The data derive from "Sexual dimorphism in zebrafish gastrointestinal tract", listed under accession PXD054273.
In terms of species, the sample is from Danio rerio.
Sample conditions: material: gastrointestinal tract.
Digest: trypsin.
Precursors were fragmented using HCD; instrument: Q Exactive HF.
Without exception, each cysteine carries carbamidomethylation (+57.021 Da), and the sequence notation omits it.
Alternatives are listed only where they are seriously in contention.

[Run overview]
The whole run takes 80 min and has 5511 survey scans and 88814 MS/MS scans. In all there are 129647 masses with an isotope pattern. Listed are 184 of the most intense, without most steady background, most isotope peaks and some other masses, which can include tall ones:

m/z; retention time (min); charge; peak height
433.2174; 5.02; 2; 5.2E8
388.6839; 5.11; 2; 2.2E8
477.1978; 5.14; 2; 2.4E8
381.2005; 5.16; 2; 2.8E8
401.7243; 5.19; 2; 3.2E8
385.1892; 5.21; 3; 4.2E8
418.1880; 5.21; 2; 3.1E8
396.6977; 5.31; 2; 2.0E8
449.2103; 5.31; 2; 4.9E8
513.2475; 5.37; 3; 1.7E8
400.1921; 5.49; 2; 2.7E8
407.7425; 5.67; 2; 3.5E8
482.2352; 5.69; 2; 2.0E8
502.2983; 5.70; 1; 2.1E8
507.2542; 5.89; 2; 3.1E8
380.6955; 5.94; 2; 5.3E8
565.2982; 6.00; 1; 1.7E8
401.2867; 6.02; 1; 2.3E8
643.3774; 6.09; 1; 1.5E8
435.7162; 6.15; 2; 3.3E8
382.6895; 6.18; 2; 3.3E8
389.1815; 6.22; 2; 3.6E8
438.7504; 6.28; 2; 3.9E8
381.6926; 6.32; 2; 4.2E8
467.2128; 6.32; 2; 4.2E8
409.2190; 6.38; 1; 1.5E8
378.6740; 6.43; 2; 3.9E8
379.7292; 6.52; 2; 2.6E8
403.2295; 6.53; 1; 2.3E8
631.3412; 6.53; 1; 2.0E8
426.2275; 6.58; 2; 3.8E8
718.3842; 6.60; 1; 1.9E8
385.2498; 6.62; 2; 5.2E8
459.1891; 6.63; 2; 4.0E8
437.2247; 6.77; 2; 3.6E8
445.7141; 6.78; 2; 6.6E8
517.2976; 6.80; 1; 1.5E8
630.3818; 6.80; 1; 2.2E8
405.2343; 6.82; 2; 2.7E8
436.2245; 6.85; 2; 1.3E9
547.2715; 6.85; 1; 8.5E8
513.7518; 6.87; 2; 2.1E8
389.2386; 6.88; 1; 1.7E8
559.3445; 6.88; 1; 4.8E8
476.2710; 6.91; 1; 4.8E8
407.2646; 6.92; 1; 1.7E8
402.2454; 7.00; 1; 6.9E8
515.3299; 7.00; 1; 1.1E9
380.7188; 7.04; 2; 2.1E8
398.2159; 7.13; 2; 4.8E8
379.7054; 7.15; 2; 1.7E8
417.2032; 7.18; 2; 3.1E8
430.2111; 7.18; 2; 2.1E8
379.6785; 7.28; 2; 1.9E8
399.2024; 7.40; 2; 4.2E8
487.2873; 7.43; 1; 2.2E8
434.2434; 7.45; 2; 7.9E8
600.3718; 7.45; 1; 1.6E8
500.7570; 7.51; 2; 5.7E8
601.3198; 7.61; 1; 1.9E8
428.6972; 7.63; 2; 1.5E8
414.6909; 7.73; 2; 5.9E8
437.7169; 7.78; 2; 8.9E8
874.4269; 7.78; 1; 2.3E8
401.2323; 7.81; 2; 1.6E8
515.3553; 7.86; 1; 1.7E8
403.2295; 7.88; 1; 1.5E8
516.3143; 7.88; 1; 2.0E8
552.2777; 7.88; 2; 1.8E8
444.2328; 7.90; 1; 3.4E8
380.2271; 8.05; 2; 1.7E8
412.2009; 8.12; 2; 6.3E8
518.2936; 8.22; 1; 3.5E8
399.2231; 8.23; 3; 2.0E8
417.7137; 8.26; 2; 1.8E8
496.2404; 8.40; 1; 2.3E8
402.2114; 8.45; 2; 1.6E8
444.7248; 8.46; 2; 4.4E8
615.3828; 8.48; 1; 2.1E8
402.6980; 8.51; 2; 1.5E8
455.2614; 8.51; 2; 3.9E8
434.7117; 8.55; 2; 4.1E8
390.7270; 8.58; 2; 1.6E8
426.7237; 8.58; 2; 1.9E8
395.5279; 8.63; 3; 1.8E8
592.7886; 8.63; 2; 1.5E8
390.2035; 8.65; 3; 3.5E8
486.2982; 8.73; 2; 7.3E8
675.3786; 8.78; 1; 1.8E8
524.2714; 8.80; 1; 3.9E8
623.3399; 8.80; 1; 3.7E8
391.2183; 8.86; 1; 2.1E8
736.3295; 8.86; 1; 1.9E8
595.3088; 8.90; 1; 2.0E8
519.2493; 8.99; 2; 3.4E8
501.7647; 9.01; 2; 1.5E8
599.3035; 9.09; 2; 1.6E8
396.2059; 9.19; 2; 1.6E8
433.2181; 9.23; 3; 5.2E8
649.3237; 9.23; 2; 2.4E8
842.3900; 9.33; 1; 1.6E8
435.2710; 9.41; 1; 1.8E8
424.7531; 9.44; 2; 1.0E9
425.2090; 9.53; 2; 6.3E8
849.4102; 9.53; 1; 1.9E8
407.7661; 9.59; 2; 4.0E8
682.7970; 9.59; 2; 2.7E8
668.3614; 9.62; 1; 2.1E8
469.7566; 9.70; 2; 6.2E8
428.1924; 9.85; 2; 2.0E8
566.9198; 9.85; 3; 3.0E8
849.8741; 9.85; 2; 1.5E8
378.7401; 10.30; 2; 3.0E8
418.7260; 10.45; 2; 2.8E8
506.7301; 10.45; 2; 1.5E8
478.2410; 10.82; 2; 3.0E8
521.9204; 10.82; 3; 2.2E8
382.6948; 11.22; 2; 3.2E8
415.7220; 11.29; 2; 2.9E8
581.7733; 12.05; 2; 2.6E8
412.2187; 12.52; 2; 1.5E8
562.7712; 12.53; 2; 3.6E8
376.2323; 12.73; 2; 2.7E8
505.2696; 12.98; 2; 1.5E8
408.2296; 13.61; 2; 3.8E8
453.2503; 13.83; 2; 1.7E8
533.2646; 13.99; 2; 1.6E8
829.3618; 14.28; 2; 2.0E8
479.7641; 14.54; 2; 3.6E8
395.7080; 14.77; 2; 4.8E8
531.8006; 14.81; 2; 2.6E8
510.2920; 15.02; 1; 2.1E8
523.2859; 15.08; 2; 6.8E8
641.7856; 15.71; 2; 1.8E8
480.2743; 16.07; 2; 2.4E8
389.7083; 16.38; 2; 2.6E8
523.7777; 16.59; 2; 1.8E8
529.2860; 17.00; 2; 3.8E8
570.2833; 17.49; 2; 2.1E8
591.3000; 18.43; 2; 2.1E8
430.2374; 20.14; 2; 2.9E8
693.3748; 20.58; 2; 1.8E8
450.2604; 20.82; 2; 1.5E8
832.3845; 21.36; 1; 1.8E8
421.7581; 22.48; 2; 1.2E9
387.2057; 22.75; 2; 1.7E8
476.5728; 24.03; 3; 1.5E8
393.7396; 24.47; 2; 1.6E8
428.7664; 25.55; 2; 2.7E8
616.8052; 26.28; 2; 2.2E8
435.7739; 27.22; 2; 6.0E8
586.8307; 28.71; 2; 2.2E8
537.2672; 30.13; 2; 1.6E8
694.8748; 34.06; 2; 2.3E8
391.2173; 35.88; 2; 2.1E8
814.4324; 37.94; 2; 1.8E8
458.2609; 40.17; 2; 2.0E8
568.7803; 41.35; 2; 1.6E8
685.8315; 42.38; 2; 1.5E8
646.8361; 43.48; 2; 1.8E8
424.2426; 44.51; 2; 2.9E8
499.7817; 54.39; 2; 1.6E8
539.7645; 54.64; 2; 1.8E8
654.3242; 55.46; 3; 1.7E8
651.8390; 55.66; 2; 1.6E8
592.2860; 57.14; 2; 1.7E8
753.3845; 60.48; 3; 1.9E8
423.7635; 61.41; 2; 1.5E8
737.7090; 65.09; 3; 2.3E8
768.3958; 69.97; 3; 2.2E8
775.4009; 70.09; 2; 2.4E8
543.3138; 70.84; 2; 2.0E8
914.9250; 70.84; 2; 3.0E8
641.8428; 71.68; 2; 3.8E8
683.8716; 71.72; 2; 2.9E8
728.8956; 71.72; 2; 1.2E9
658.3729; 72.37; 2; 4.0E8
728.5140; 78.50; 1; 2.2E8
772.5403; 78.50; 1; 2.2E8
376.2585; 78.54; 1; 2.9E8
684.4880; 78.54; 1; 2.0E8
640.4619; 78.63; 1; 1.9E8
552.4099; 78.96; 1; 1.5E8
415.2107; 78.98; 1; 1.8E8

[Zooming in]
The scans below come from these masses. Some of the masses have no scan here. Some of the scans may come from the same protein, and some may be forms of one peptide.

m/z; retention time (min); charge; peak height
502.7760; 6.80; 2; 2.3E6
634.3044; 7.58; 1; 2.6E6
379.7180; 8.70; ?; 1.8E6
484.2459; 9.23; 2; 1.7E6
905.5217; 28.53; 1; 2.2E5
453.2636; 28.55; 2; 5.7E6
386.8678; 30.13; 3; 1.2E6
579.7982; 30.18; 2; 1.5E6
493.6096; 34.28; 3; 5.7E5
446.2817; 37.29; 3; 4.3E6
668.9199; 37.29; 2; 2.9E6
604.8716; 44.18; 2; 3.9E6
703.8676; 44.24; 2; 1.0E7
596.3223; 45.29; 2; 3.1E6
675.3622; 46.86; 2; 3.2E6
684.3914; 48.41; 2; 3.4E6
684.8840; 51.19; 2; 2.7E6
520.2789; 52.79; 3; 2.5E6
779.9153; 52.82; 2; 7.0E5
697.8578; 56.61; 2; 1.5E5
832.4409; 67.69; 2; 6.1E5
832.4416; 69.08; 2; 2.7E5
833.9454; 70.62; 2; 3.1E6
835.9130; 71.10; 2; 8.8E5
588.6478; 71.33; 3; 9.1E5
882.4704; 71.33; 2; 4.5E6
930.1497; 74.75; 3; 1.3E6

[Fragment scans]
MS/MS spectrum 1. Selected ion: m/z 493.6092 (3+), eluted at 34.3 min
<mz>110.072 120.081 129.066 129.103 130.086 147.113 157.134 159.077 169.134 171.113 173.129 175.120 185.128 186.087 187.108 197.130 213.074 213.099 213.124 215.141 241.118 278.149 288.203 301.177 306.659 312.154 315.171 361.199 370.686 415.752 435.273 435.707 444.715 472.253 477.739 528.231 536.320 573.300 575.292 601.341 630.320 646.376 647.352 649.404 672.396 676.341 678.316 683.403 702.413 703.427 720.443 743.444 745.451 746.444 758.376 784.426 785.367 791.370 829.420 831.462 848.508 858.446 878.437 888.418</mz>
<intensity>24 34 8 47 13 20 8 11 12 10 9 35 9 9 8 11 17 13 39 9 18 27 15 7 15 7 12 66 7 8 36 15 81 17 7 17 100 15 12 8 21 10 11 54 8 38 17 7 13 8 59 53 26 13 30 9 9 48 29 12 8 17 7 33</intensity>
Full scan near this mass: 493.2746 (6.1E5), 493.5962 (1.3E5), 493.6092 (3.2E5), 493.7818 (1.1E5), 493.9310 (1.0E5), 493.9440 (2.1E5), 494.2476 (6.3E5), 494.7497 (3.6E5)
ID: KGGTQTGQALTFIR as its M+1 isotope (prob. 99%)
Protein: Collagen alpha-6(VI) chain isoform X1 (LOC100535278, A0AC58H351)
Assignments:
536.320,y4
720.443,y6
649.404,y5
435.273,y3
175.120,y1
120.081,F immonium
758.376,b8
829.420,b9
278.149,b6-H2O 2+
630.320,b7
472.253,b5
288.203,y2
573.300,b6
306.659,b7-H2O 2+
848.508,y7
415.752,y7-H2O 2+
370.686,b8-H2O 2+

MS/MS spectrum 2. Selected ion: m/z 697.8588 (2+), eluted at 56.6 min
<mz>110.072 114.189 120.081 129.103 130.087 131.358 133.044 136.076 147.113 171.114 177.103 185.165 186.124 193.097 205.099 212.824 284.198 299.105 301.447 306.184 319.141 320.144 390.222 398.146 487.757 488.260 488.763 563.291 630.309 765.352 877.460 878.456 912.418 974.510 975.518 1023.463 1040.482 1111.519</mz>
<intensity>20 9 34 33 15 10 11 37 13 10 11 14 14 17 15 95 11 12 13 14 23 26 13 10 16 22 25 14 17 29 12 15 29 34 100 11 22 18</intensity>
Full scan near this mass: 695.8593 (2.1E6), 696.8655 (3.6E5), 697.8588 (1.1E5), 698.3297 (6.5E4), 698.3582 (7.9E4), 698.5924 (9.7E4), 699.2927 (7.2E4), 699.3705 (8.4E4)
ID: LGLAQFSDRPYQ (prob. 99%)
Protein: Collagen alpha-6(VI) chain isoform X1 (LOC100535278, A0AC58H351)
Assignments:
136.076,Y immonium
120.081,F immonium
912.418,y7
765.352,y6
1040.482,y8
1111.519,y9
563.291,y4
284.198,b3
1023.463,y8-NH3
171.114,b2

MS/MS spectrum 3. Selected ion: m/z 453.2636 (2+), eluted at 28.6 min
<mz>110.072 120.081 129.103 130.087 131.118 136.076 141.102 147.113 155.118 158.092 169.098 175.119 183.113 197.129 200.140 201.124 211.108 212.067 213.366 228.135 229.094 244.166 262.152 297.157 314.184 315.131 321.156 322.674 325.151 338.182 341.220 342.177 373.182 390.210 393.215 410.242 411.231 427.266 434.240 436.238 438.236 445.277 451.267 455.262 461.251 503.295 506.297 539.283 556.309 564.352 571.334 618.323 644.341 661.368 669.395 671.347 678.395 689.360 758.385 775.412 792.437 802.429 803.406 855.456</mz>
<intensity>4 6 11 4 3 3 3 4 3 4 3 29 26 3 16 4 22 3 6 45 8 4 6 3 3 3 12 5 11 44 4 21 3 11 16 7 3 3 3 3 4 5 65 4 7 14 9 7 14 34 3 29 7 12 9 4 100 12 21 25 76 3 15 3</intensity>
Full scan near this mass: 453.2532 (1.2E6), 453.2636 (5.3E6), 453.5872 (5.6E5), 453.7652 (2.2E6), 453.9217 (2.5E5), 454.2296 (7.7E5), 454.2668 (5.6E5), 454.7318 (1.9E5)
ID: LNNLIYR (prob. 99%)
Protein: Collagen alpha-6(VI) chain isoform X1 (LOC100535278, A0AC58H351)
Assignments:
678.395,y5
792.437,y6
451.267,y3
228.135,b2
338.182,y2
564.352,y4
175.119,y1
775.412,y6-NH3
211.108,b2-NH3
342.177,b3
200.140,a2
661.368,y5-NH3
321.156,y2-NH3
325.151,b3-NH3
229.094,NN internal
455.262,b4
438.236,b4-NH3
158.092,y1-NH3
341.220,NLI internal
427.266,a4
136.076,Y immonium
434.240,y3-NH3
314.184,a3

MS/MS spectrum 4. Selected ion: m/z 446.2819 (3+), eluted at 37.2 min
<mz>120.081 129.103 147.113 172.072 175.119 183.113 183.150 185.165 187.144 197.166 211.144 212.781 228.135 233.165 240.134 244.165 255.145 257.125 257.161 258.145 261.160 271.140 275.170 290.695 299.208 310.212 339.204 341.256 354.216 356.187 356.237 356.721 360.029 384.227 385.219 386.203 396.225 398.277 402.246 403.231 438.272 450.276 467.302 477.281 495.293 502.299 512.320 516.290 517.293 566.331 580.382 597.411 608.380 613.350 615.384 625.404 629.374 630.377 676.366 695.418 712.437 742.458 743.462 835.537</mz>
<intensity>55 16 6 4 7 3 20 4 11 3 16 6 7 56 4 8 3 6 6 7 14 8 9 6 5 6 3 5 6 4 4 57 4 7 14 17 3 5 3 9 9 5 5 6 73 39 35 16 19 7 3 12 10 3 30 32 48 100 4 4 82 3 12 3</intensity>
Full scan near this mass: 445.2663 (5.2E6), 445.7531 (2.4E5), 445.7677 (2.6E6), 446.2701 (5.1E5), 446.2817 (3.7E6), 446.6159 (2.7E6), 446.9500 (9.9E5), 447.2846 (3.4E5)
ID: KLVGNIPLVQQK (prob. 99%)
Protein: Collagen alpha-6(VI) chain isoform X1 (LOC100535278, A0AC58H351)
Assignments:
712.437,y6
495.293,b5-NH3
356.721,y6 2+
502.299,y4
512.320,b5
625.404,b6
615.384,y5
183.150,IP-CO internal
386.203,y3-NH3
211.144,IP internal
129.103,y1-H2O
385.219,y3-H2O
597.411,a6
608.380,b6-NH3
403.231,y3
275.170,y2
438.272,NIPL internal
271.140,VGN internal
258.145,y2-NH3
566.331,PLVQQ internal
384.227,LVGN internal
228.135,NI internal
257.125,QQ internal
257.161,y2-H2O
147.113,y1
310.212,PLV internal
398.277,b4
341.256,b3
172.072,GN internal
835.537,b8

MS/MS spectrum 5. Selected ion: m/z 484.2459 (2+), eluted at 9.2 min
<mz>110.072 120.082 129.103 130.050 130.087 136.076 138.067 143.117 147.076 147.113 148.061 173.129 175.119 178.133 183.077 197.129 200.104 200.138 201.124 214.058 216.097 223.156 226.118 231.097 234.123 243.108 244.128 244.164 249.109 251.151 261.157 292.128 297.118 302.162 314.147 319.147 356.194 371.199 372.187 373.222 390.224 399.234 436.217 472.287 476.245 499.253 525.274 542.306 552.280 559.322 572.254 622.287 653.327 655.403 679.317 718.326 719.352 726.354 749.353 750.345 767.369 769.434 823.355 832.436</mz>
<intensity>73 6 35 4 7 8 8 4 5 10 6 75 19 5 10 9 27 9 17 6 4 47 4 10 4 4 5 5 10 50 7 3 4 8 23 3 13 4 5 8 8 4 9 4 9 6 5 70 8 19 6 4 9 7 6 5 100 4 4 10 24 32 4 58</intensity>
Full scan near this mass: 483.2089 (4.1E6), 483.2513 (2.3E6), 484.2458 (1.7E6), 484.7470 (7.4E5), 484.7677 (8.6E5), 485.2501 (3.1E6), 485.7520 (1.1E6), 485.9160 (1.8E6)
ID: SLNTYQNK (prob. 85%)
Protein: Collagen alpha-6(VI) chain isoform X1 (LOC100535278, A0AC58H351)
Assignments:
173.129,a2
129.103,y1-H2O
767.369,y6
201.124,b2
147.113,y1
750.345,y6-NH3
653.327,y5
136.076,Y immonium
552.280,y4
130.087,y1-NH3
261.157,y2
372.187,y3-NH3
244.128,y2-NH3
749.353,y6-H2O

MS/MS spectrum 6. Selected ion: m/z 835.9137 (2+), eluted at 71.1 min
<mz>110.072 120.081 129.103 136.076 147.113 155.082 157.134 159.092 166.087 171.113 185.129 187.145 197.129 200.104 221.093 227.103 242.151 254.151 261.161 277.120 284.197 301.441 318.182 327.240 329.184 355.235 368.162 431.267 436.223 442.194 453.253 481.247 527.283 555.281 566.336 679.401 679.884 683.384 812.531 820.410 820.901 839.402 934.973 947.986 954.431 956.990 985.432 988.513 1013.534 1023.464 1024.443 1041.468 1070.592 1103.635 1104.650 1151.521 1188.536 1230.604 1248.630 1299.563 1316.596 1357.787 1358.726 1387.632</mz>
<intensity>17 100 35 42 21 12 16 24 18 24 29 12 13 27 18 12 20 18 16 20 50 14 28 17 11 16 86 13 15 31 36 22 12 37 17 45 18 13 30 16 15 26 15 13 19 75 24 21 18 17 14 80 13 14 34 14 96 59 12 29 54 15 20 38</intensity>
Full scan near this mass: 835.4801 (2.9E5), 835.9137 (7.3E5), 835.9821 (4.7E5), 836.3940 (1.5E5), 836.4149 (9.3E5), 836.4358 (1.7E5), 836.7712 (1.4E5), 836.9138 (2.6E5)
Relative to scan 2, this peptide measures about 276.11 Da heavier. Recurring here: that scan's b2 and b3. Moved by the same mass: that scan's y4 to 839.402 (y6 here), y6 to 1041.468 (y8 here), y7 to 1188.536 (y9 here), y8 to 1316.596 (y10 here), y9 to 1387.632 (y11 here).
ID: LGLAQFSDRPYQEF (prob. 99%)
Protein: Collagen alpha-6(VI) chain isoform X1 (LOC100535278, A0AC58H351)
Assignments:
120.081,F immonium
1188.536,y9
1041.468,y8
1316.596,y10
284.197,b3
136.076,Y immonium
1387.632,y11
185.129,LA internal
1299.563,y10-NH3
200.104,AQ internal
839.402,y6
171.113,b2
242.151,GLA internal
277.120,y2-H2O
954.431,y7
166.087,y1
1023.464,y8-H2O
327.240,a4
355.235,b4
157.134,LA-CO internal
1024.443,y8-NH3
1248.630,b11

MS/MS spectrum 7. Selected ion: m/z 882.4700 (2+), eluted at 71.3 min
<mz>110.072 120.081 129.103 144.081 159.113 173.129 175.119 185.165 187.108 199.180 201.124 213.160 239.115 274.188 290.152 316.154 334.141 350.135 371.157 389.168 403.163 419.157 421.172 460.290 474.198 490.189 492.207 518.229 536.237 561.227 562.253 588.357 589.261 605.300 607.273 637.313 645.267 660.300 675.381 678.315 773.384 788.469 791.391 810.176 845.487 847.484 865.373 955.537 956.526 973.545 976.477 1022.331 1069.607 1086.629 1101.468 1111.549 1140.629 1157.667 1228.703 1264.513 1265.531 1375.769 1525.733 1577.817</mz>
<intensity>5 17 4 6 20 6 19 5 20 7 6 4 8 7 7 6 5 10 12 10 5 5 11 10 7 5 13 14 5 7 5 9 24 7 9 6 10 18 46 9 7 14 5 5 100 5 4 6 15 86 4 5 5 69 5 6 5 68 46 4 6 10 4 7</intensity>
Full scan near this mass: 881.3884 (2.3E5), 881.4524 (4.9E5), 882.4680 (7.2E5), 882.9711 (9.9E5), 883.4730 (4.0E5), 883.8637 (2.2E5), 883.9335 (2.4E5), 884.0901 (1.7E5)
ID: SVSDFAALQGISQSVVR (prob. 99%)
Protein: Collagen alpha-6(VI) chain isoform X1 (LOC100535278, A0AC58H351)
Assignments:
845.487,y8
973.545,y9
1086.629,y10
1157.667,y11
675.381,y6
1228.703,y12
589.261,b6-H2O
159.113,a2
187.108,b2
175.119,y1
660.300,b7-H2O
120.081,F immonium
956.526,y9-NH3
518.229,b5-H2O
788.469,y7
371.157,b4-H2O
421.172,SDFA internal
350.135,SDF internal
1375.769,y13
460.290,y4
389.168,b4
678.315,b7
607.273,b6
274.188,y2
773.384,b8-H2O
290.152,FAA internal
173.129,IS-CO internal
955.537,y9-H2O
201.124,IS internal
791.391,b8
536.237,b5
334.141,DFA internal
1069.607,y10-NH3
976.477,b10

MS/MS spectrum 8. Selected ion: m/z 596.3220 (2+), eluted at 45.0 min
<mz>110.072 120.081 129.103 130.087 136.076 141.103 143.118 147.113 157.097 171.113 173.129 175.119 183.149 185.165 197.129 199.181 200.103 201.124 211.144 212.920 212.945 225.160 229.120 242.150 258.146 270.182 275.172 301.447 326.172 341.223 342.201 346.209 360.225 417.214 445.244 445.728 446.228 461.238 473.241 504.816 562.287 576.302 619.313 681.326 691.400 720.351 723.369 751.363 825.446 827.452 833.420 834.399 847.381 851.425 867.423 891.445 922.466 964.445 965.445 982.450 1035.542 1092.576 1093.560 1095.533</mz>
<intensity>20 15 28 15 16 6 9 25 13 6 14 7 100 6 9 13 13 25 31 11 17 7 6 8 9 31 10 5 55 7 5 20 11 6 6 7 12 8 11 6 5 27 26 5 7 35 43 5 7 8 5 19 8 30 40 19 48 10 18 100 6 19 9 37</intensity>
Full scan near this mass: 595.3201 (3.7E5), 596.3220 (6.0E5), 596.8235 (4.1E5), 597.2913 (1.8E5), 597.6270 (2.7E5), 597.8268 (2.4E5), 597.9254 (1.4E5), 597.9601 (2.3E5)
ID: VGLAQFSENVK (prob. 99%)
Protein: Collagen alpha-6(VI) chain isoform X1 (LOC100535278, A0AC58H351)
Assignments:
922.466,y8
723.369,y6
270.182,b3
851.425,y7
129.103,a2
576.302,y5
147.113,y1
834.399,y7-NH3
1092.576,y10
120.081,F immonium
130.087,y1-NH3
157.097,b2
360.225,y3
242.150,GLA internal
341.223,b4
1035.542,y9
417.214,y7-H2O 2+
833.420,y7-H2O

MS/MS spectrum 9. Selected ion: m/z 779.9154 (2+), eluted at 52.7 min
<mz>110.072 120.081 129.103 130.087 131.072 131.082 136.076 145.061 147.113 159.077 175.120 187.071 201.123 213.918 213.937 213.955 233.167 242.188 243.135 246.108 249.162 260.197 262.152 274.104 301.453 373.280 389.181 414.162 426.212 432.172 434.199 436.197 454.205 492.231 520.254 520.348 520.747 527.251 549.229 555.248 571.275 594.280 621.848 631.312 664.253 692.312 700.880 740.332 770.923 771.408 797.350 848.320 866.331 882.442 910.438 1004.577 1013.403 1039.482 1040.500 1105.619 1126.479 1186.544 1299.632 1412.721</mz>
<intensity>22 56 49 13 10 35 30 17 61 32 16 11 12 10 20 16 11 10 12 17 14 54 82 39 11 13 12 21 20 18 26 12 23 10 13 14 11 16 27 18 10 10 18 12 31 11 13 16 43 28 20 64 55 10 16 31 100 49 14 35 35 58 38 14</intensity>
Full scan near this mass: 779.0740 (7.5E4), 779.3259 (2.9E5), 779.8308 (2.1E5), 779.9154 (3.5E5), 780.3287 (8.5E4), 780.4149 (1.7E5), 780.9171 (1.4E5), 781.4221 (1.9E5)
ID: TGGTHTGQGLEFILK (prob. 99%)
Protein: Collagen alpha-6(VI) chain isoform X1 (LOC100535278, A0AC58H351)
Assignments:
147.113,y1
1186.544,b12
120.081,F immonium
260.197,y2
129.103,y1-H2O
1039.482,b11
1299.632,b13
131.082,a2
1105.619,y10
159.077,b2
1004.577,y9
771.408,p-NH3 2+
454.205,b5
110.072,H immonium
797.350,b9
426.212,a5
621.848,y11 2+
555.248,b6
910.438,b10
740.332,b8
1412.721,b14
520.348,y4
373.280,y3
130.087,y1-NH3
700.880,y13 2+
436.197,b5-H2O
243.135,LE internal
242.188,y2-H2O
882.442,a10

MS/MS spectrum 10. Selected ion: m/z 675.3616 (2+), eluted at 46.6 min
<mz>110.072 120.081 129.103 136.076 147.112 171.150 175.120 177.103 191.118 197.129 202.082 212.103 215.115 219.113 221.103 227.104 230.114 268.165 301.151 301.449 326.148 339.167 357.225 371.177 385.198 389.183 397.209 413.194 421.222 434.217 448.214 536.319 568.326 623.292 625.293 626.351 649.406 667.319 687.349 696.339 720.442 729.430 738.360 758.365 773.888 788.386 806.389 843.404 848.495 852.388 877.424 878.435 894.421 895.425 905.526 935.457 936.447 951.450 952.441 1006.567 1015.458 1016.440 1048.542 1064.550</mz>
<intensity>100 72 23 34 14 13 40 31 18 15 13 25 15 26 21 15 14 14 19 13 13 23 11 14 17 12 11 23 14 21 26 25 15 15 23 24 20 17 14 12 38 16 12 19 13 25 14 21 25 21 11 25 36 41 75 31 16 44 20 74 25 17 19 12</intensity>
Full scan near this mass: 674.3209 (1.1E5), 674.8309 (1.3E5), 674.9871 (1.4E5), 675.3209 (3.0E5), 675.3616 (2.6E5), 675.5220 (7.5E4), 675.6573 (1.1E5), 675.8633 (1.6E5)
ID: GGTQTGQALTFIR (prob. 99%)
Protein: Collagen alpha-6(VI) chain isoform X1 (LOC100535278, A0AC58H351)
Assignments:
905.526,y8
1006.567,y9
120.081,F immonium
175.120,y1
720.442,y6
536.319,y4
848.495,y7
649.406,y5
326.148,b4-H2O

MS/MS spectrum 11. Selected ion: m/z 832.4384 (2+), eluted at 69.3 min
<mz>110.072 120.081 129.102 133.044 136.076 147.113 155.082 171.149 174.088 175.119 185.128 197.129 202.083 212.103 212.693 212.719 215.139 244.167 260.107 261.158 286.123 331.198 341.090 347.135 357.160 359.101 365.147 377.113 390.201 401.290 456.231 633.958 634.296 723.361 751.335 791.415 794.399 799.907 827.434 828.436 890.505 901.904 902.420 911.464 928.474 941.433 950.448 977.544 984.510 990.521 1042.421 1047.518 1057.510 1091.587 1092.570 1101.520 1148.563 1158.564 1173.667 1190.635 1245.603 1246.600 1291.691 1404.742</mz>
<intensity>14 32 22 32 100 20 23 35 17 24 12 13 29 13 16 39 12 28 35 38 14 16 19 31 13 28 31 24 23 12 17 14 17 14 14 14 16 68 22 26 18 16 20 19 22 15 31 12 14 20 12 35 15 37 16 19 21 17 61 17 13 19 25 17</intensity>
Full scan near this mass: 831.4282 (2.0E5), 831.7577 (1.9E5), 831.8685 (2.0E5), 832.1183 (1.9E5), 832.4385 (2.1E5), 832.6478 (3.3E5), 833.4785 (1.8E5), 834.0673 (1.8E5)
ID: VCLTVTAQSEAFLPK (prob. 99%)
Protein: Collagen alpha-6(VI) chain isoform X1 (LOC100535278, A0AC58H351)
Assignments:
1091.587,y10
260.107,b2
133.044,C(cam) immonium
120.081,F immonium
244.167,y2
1291.691,y12
129.102,y1-H2O
147.113,y1
990.521,y9
456.231,b4-H2O
1190.635,y11
791.415,y7

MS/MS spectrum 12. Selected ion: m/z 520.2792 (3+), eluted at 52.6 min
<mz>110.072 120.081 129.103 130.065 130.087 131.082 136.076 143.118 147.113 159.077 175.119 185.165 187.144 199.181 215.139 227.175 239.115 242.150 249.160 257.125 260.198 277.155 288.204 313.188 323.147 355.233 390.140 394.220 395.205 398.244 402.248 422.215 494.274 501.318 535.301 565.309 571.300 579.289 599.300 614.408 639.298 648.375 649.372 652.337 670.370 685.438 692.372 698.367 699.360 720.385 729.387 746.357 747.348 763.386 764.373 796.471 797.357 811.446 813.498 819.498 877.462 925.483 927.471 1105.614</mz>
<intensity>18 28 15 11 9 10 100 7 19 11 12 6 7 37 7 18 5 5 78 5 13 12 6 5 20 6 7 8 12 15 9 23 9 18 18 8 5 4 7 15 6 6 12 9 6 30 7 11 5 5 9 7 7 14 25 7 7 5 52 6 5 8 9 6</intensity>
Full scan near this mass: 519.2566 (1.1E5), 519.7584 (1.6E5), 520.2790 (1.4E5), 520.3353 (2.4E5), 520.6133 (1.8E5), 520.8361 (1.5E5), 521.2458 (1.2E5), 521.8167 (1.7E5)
Same neutral mass as scan 9, at another charge and at about the same time. The peaks in common include scan 9's b2, b9, y1, y2 and y10.
ID: TGGTHTGQGLEFILK (prob. 99%)
Protein: Collagen alpha-6(VI) chain isoform X1 (LOC100535278, A0AC58H351)
Assignments:
120.081,F immonium
147.113,y1
110.072,H immonium
129.103,y1-H2O
260.198,y2
159.077,b2
131.082,a2
494.274,y9-NH3 2+
729.387,y14 2+
130.087,y1-NH3
797.357,b9
187.144,y3 2+
692.372,y13-NH3 2+
819.498,y7
1105.614,y10
720.385,y14-H2O 2+

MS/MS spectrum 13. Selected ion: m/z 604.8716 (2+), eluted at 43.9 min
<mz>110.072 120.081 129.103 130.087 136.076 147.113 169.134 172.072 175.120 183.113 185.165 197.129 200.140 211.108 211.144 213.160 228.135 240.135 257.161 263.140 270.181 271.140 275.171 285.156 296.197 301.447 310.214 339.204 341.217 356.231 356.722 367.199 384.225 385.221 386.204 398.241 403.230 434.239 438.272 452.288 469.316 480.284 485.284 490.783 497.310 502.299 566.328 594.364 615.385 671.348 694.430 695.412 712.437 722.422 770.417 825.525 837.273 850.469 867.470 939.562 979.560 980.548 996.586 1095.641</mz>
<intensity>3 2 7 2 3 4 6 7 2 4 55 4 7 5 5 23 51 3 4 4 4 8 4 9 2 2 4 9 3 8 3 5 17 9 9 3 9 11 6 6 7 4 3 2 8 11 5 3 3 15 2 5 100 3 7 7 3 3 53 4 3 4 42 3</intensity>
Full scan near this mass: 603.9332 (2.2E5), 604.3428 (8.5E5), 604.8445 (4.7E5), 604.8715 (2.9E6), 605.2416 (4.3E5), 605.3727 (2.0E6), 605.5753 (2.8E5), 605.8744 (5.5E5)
Relative to scan 4, this peptide measures about 128.10 Da lighter. The peaks in common include that scan's y1, y2, y3, y4, y5, y6 and y6 2+. Shifted by that mass: that scan's b3 to 213.160 (b2 here), b4 to 270.181 (b3 here), b5 to 384.225 (b4 here), b6 to 497.310 (b5 here).
ID: LVGNIPLVQQK (prob. 99%)
Protein: Collagen alpha-6(VI) chain isoform X1 (LOC100535278, A0AC58H351)
Assignments:
712.437,y6
185.165,a2
996.586,y9
213.160,b2
384.225,b4
502.299,y4
285.156,GNI internal
403.230,y3
386.204,y3-NH3
385.221,y3-H2O
271.140,VGN internal
356.231,a4
497.310,b5
825.525,y7
129.103,y1-H2O
469.316,a5
172.072,GN internal
211.144,IP internal
566.328,PLVQQ internal
695.412,y6-NH3
367.199,b4-NH3
147.113,y1
480.284,b5-NH3
275.171,y2
310.214,PLV internal
939.562,y8
257.161,y2-H2O
270.181,b3
356.722,y6 2+
594.364,b6
979.560,y9-NH3
615.385,y5
1095.641,y10
130.087,y1-NH3
Probable second peptide in the scan: LNIPVGEVNPR (2+), giving y1 175.120, b2 228.135, b3 341.217, b4 438.272, y4 485.284, y6 671.348, y7 770.417, y8 867.470, y9 980.548

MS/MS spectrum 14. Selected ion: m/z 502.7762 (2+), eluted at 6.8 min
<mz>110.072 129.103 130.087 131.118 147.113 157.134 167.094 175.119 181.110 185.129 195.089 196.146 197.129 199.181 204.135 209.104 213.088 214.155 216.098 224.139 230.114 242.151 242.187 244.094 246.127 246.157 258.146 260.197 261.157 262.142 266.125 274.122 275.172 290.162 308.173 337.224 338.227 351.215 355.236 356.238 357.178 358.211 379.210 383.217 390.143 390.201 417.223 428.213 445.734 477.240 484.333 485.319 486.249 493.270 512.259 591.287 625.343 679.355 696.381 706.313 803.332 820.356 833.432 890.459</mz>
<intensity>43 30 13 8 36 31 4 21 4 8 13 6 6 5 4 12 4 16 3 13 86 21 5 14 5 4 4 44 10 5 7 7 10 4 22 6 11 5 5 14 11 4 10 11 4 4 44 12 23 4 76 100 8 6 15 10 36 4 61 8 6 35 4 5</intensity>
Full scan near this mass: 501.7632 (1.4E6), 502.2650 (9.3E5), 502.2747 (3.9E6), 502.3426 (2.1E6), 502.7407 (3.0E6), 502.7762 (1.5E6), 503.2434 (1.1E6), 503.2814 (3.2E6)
ID: IGHAIEHAR as its M+1 isotope (prob. 99%)
Protein: Collagen alpha-6(VI) chain isoform X1 (LOC100535278, A0AC58H351)
Assignments:
696.381,y6
417.223,y7 2+
110.072,H immonium
625.343,y5
445.734,y8 2+
308.173,b3
175.119,y1
512.259,y4
383.217,y3
379.210,b4
266.125,GHA internal
493.270,p-H2O 2+
890.459,y8
351.215,a4
290.162,b3-H2O
246.157,y2
679.355,y6-NH3
833.432,y7

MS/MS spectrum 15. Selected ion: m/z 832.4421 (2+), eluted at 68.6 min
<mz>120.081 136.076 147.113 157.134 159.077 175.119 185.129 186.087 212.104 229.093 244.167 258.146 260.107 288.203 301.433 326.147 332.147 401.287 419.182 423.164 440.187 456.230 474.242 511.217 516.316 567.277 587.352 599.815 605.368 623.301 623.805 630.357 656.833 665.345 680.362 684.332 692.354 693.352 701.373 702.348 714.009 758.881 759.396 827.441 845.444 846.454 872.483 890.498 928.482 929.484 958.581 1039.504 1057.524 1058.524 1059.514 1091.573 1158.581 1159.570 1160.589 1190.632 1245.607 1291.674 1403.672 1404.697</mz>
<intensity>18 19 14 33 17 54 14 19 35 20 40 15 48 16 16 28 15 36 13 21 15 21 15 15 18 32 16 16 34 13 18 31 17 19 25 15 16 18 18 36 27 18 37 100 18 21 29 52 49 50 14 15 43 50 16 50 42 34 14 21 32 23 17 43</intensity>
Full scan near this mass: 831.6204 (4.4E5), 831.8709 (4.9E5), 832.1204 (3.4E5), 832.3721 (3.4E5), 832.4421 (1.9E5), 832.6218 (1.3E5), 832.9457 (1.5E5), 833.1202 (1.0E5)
Same precursor as scan 11. The peaks in common include that scan's b2, y1, y2, y10, y11 and y12.
ID: VCLTVTAQSEAFLPK (prob. 90%)
Protein: Collagen alpha-6(VI) chain isoform X1 (LOC100535278, A0AC58H351)
Assignments:
1091.573,y10
260.107,b2
244.167,y2
1291.674,y12
1190.632,y11
456.230,b4-H2O
120.081,F immonium
1403.672,b13-NH3
474.242,b4
147.113,y1

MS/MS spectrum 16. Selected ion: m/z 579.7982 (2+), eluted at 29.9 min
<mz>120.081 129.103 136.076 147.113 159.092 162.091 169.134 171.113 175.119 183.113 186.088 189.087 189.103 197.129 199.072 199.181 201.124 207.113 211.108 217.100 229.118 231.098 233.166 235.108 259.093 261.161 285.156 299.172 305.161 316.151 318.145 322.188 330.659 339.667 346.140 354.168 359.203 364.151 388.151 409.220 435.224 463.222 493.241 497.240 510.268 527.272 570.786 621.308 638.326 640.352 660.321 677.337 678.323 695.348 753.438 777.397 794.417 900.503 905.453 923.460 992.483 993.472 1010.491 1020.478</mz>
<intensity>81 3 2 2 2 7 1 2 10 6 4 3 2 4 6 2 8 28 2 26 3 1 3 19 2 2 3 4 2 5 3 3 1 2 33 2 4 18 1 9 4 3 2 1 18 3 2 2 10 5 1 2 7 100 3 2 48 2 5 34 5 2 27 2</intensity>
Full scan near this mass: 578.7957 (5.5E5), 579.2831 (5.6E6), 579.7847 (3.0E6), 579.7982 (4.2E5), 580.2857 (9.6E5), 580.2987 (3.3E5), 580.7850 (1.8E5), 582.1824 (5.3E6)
ID: EEFLLNTHR (prob. 99%)
Protein: Collagen alpha-6(VI) chain isoform X1 (LOC100535278, A0AC58H351)
Assignments:
120.081,F immonium
175.119,y1
640.352,y5
527.272,y4
753.438,y6
900.503,y7
259.093,b2
388.151,b3-H2O
231.098,a2
Probable second peptide in the scan: FSEVGQTSFR (2+), giving b2 235.108, y2 322.188, b3 364.151, y3 409.220, b4 463.222, y4 510.268, y5 638.326, y6 695.348, y7 794.417, y8 923.460, y9 1010.491

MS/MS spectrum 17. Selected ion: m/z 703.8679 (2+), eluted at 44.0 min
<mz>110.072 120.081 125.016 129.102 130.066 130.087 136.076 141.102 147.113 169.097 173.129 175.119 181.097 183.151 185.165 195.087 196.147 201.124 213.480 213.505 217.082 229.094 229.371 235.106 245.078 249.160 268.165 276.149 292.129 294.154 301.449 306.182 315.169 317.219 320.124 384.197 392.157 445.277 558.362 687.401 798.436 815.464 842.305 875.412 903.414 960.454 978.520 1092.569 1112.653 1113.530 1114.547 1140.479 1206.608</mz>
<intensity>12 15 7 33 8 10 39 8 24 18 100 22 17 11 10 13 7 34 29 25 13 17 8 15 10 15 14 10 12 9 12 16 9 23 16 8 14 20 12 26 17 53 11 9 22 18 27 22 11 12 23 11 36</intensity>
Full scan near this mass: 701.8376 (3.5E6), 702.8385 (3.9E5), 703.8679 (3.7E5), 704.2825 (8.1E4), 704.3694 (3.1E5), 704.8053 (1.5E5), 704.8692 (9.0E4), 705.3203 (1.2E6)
ID: SINNYQELQGLK (prob. 99%)
Protein: Collagen alpha-6(VI) chain isoform X1 (LOC100535278, A0AC58H351)
Assignments:
173.129,a2
815.464,y7
136.076,Y immonium
1206.608,y10
201.124,b2
129.102,y1-H2O
978.520,y8
687.401,y6
147.113,y1
317.219,y3
1092.569,y9
445.277,y4
798.436,y7-NH3
229.094,NN internal
392.157,NNY internal
292.129,YQ internal
558.362,y5
130.087,y1-NH3
315.169,b3

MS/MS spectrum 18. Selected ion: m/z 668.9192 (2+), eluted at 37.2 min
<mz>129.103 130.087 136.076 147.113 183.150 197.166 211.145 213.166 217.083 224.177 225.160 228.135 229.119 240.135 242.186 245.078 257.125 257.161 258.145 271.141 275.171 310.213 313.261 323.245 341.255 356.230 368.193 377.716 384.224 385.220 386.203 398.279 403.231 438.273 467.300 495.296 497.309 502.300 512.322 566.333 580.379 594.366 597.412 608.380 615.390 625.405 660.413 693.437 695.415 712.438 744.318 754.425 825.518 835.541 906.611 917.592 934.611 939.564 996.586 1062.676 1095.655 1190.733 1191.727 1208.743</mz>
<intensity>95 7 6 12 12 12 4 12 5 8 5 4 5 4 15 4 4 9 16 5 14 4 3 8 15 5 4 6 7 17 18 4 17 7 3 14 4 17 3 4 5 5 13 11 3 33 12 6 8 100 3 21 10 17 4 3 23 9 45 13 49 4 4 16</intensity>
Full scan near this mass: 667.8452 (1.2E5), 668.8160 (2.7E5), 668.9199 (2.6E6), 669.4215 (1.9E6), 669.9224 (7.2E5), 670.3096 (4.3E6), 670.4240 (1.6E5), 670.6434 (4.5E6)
Same neutral mass as scan 4, at another charge and at about the same time. Shared peaks include that scan's b6, b8, y1, y2, y3, y4, y5 and y6.
ID: KLVGNIPLVQQK (prob. 99%)
Protein: Collagen alpha-6(VI) chain isoform X1 (LOC100535278, A0AC58H351)
Assignments:
712.438,y6
129.103,y1-H2O
1095.655,y10
996.586,y9
625.405,b6
934.611,b9
386.203,y3-NH3
502.300,y4
835.541,b8
403.231,y3
385.220,y3-H2O
1208.743,y11
258.145,y2-NH3
341.255,b3
242.186,b2
275.171,y2
495.296,b5-NH3
1062.676,b10
597.412,a6
660.413,p-NH3 2+
147.113,y1
183.150,IP-CO internal
608.380,b6-NH3
825.518,y7
939.564,y8
257.161,y2-H2O
323.245,b3-H2O
695.415,y6-NH3
224.177,b2-H2O
384.224,LVGN internal
130.087,y1-NH3
438.273,NIPL internal
271.141,VGN internal
225.160,b2-NH3
906.611,a9
257.125,QQ internal
566.333,PLVQQ internal
1191.727,b11 iso1
211.145,IP internal
310.213,PLV internal
398.279,b4
228.135,NI internal
1190.733,b11
917.592,b9-NH3
512.322,b5
615.390,y5
313.261,a3

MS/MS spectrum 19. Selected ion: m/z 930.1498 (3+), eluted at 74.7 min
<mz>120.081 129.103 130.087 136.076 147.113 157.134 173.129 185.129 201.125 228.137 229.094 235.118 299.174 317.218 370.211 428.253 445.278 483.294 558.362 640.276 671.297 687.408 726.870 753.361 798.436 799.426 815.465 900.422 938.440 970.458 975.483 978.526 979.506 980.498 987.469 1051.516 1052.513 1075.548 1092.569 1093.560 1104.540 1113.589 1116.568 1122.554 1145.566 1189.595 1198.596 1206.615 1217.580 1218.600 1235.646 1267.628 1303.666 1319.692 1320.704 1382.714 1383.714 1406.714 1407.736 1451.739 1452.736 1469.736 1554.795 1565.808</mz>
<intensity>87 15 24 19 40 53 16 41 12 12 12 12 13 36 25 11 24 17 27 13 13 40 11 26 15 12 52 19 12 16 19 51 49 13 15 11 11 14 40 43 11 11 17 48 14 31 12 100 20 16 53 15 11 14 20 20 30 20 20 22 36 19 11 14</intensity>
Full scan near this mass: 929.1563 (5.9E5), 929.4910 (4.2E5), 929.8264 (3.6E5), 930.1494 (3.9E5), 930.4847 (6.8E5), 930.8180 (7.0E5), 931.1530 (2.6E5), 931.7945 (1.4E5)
Relative to scan 17, the neutral mass is about 1381.71 Da heavier. Recurring here: scan 17's y3, y4, y5, y6, y7, y8, y9 and y10.
ID: AIANIPHEEFLFSINNYQELQGLK (prob. 99%)
Protein: Collagen alpha-6(VI) chain isoform X1 (LOC100535278, A0AC58H351)
Assignments:
1206.615,y10
120.081,F immonium
157.134,a2
1235.646,b11
815.465,y7
978.526,y8
1122.554,b10
185.129,b2
1092.569,y9
687.408,y6
147.113,y1
1452.736,b13-NH3
317.218,y3
1189.595,y10-NH3
1383.714,b12 iso1
558.362,y5
753.361,PHEEFL internal
370.211,b4
130.087,y1-NH3
445.278,y4
1451.739,b13-H2O
1406.714,y12
1382.714,b12
1320.704,y11 iso1
975.483,b9
1469.736,b13
136.076,Y immonium
483.294,b5
173.129,SI-CO internal
1218.600,b11-NH3
798.436,y7-NH3
129.103,y1-H2O
1319.692,y11
1075.548,y9-NH3
1565.808,b14-NH3
299.174,IAN internal
640.276,PHEEF internal
201.125,SI internal
228.137,NI internal
235.118,PH internal
229.094,NN internal
428.253,y4-NH3
1051.516,b18 2+
726.870,b13-NH3 2+
1104.540,b10-H2O

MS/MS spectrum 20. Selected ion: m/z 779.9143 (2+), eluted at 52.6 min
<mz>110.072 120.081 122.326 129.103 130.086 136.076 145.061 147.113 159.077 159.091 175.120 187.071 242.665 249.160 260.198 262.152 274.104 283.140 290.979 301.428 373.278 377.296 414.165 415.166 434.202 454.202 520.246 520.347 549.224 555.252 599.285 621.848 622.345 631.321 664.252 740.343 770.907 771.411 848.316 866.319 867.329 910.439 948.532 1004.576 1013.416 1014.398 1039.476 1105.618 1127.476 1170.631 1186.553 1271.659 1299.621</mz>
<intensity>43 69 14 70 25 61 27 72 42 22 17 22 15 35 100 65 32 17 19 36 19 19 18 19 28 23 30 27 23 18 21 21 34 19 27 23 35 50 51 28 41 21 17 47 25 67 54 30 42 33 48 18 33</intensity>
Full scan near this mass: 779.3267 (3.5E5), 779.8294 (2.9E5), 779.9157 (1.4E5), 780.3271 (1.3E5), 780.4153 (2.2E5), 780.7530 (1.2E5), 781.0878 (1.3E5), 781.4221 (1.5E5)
Same neutral mass as scan 12, in a different charge state and at about the same time. The peaks in common include that scan's b2, y1, y2 and y10.
ID: TGGTHTGQGLEFILK (prob. 99%)
Protein: Collagen alpha-6(VI) chain isoform X1 (LOC100535278, A0AC58H351)
Assignments:
260.198,y2
147.113,y1
129.103,y1-H2O
120.081,F immonium
1039.476,b11
771.411,p-NH3 2+
1186.553,b12
1004.576,y9
110.072,H immonium
159.077,b2
770.907,p-H2O 2+
1299.621,b13
520.246,b11 2+
1105.618,y10
520.347,y4
130.086,y1-NH3
454.202,b5
740.343,b8
621.848,y11 2+
910.439,b10
373.278,y3
555.252,b6

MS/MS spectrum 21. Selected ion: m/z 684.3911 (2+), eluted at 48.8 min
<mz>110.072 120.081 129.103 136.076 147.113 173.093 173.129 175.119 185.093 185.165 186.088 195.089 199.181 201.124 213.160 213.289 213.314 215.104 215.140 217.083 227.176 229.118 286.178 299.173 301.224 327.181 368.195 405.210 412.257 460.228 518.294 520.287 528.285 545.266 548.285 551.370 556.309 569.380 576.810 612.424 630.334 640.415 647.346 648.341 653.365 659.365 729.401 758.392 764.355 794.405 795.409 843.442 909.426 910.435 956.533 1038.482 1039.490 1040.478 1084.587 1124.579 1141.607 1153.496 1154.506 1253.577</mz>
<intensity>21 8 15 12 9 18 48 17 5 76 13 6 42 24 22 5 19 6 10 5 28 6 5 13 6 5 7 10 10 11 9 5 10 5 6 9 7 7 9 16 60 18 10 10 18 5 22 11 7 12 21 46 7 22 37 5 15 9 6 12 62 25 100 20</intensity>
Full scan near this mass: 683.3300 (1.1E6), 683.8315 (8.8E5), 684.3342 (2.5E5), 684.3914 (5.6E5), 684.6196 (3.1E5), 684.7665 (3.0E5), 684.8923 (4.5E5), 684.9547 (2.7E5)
ID: LIGQLNVGINGNR (prob. 99%)
Protein: Collagen alpha-6(VI) chain isoform X1 (LOC100535278, A0AC58H351)
Assignments:
1141.607,y11
630.334,y6
843.442,y8
199.181,a2
956.533,y9
227.176,b2
729.401,y7
175.119,y1
299.173,IGQ internal
1124.579,y11-NH3
460.228,y4
412.257,b4
1084.587,y10

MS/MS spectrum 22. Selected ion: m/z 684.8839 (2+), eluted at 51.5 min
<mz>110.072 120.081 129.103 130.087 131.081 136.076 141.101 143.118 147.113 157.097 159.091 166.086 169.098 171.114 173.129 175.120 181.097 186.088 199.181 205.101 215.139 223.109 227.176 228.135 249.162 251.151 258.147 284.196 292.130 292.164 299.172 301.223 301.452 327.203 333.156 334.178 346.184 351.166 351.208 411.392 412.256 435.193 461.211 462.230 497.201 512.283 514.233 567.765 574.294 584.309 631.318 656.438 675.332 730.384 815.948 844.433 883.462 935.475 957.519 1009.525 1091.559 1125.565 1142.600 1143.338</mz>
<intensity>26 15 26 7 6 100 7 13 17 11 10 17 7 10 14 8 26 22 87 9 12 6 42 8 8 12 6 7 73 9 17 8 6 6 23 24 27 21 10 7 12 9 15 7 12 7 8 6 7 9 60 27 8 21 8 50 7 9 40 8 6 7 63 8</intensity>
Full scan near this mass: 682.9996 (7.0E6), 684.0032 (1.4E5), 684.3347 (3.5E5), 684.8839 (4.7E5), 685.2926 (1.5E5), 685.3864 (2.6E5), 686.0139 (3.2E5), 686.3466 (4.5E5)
Against scan 21, this peptide measures about 0.99 Da heavier. Shared peaks include that scan's b2, b4 and y1. Moved by the same mass: that scan's y4 to 461.211, y6 to 631.318, y7 to 730.384, y8 to 844.433, y9 to 957.519.
ID: LIGQLNVGIN(deam)GNR (prob. 98%)
Protein: Collagen alpha-6(VI) chain isoform X1 (LOC100535278, A0AC58H351)
Assignments:
199.181,a2
1142.600,y11
631.318,y6
844.433,y8
227.176,b2
957.519,y9
346.184,y3
730.384,y7
299.172,IGQ internal
461.211,y4
412.256,b4
175.120,y1
1125.565,y11-NH3
574.294,y5
284.196,b3
327.203,LNV internal

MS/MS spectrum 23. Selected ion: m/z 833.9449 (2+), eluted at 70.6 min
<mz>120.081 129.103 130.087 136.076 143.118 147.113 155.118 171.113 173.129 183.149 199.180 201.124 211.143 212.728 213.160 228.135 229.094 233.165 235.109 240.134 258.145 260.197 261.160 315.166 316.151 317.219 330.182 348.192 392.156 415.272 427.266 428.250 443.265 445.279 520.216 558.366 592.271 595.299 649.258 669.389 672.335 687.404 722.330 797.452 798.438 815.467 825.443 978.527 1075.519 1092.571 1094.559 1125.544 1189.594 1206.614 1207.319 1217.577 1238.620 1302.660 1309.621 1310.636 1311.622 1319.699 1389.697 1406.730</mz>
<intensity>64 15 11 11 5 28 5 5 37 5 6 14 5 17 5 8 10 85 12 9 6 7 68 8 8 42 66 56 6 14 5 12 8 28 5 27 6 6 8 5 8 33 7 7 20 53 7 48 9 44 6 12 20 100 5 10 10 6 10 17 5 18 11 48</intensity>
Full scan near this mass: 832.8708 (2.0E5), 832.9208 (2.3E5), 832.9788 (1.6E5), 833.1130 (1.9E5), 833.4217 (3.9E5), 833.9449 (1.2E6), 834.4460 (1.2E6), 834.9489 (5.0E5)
Against scan 17, the neutral mass is about 260.15 Da heavier. The peaks in common include scan 17's y3, y4, y5, y6, y7, y8, y9 and y10.
ID: LFSINNYQELQGLK (prob. 99%)
Protein: Collagen alpha-6(VI) chain isoform X1 (LOC100535278, A0AC58H351)
Assignments:
1206.614,y10
233.165,a2
261.160,b2
330.182,b3-H2O
120.081,F immonium
348.192,b3
815.467,y7
1406.730,y12
978.527,y8
1092.571,y9
317.219,y3
173.129,SI-CO internal
687.404,y6
445.279,y4
147.113,y1
558.366,y5
1189.594,y10-NH3
798.438,y7-NH3
1319.699,y11
129.103,y1-H2O
201.124,SI internal
235.109,FS internal
428.250,y4-NH3
130.087,y1-NH3
136.076,Y immonium
229.094,NN internal
443.265,b4-H2O
228.135,IN internal
672.335,b6-NH3
315.166,SIN internal
260.197,y2
797.452,y7-H2O
595.299,y10-NH3 2+
1302.660,y11-NH3
392.156,NNY internal
669.389,y6-H2O
143.118,GL-CO internal
171.113,GL internal
427.266,y4-H2O
520.216,NNYQ internal

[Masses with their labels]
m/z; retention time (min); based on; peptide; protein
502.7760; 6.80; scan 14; IGHAIEHAR as its M+1 isotope; Collagen alpha-6(VI) chain isoform X1 (A0AC58H351)
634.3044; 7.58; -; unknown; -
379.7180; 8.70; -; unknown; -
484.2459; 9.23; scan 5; SLNTYQNK; Collagen alpha-6(VI) chain isoform X1 (A0AC58H351)
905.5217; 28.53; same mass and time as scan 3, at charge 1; LNNLIYR; Collagen alpha-6(VI) chain isoform X1 (A0AC58H351)
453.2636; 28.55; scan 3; LNNLIYR; Collagen alpha-6(VI) chain isoform X1 (A0AC58H351)
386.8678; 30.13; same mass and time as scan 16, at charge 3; EEFLLNTHR; Collagen alpha-6(VI) chain isoform X1 (A0AC58H351)
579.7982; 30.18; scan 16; EEFLLNTHR; Collagen alpha-6(VI) chain isoform X1 (A0AC58H351)
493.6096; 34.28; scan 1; KGGTQTGQALTFIR as its M+1 isotope; Collagen alpha-6(VI) chain isoform X1 (A0AC58H351)
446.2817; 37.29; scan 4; KLVGNIPLVQQK; Collagen alpha-6(VI) chain isoform X1 (A0AC58H351)
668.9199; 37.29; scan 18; KLVGNIPLVQQK; Collagen alpha-6(VI) chain isoform X1 (A0AC58H351)
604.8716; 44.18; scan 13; LVGNIPLVQQK; Collagen alpha-6(VI) chain isoform X1 (A0AC58H351)
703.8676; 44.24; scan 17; SINNYQELQGLK; Collagen alpha-6(VI) chain isoform X1 (A0AC58H351)
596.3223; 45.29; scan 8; VGLAQFSENVK; Collagen alpha-6(VI) chain isoform X1 (A0AC58H351)
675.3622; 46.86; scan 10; GGTQTGQALTFIR; Collagen alpha-6(VI) chain isoform X1 (A0AC58H351)
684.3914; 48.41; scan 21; LIGQLNVGINGNR; Collagen alpha-6(VI) chain isoform X1 (A0AC58H351)
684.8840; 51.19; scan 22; LIGQLNVGIN(deam)GNR; Collagen alpha-6(VI) chain isoform X1 (A0AC58H351)
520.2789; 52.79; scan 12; TGGTHTGQGLEFILK; Collagen alpha-6(VI) chain isoform X1 (A0AC58H351)
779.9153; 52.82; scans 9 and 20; TGGTHTGQGLEFILK; Collagen alpha-6(VI) chain isoform X1 (A0AC58H351)
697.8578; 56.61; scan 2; LGLAQFSDRPYQ; Collagen alpha-6(VI) chain isoform X1 (A0AC58H351)
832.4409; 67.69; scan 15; VCLTVTAQSEAFLPK; Collagen alpha-6(VI) chain isoform X1 (A0AC58H351)
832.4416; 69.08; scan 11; VCLTVTAQSEAFLPK; Collagen alpha-6(VI) chain isoform X1 (A0AC58H351)
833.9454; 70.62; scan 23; LFSINNYQELQGLK; Collagen alpha-6(VI) chain isoform X1 (A0AC58H351)
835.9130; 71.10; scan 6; LGLAQFSDRPYQEF; Collagen alpha-6(VI) chain isoform X1 (A0AC58H351)
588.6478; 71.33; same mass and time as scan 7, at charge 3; SVSDFAALQGISQSVVR; Collagen alpha-6(VI) chain isoform X1 (A0AC58H351)
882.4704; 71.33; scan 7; SVSDFAALQGISQSVVR; Collagen alpha-6(VI) chain isoform X1 (A0AC58H351)
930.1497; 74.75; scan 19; AIANIPHEEFLFSINNYQELQGLK; Collagen alpha-6(VI) chain isoform X1 (A0AC58H351)

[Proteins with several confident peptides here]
- Scans 1, 2, 3, 4, 5, 6, 7, 8, 9, 10, 11, 12, 13, 14, 15, 16, 17, 18, 19, 20, 21, 22 and 23: 18 peptides of Collagen alpha-6(VI) chain isoform X1 (LOC100535278, A0AC58H351). These scans cover residues 93-100, 114-128, 200-216, 278-291, 306-326, 382-405, 412-426, 453-485, 507-515 and 585-596 of its 2774 residues.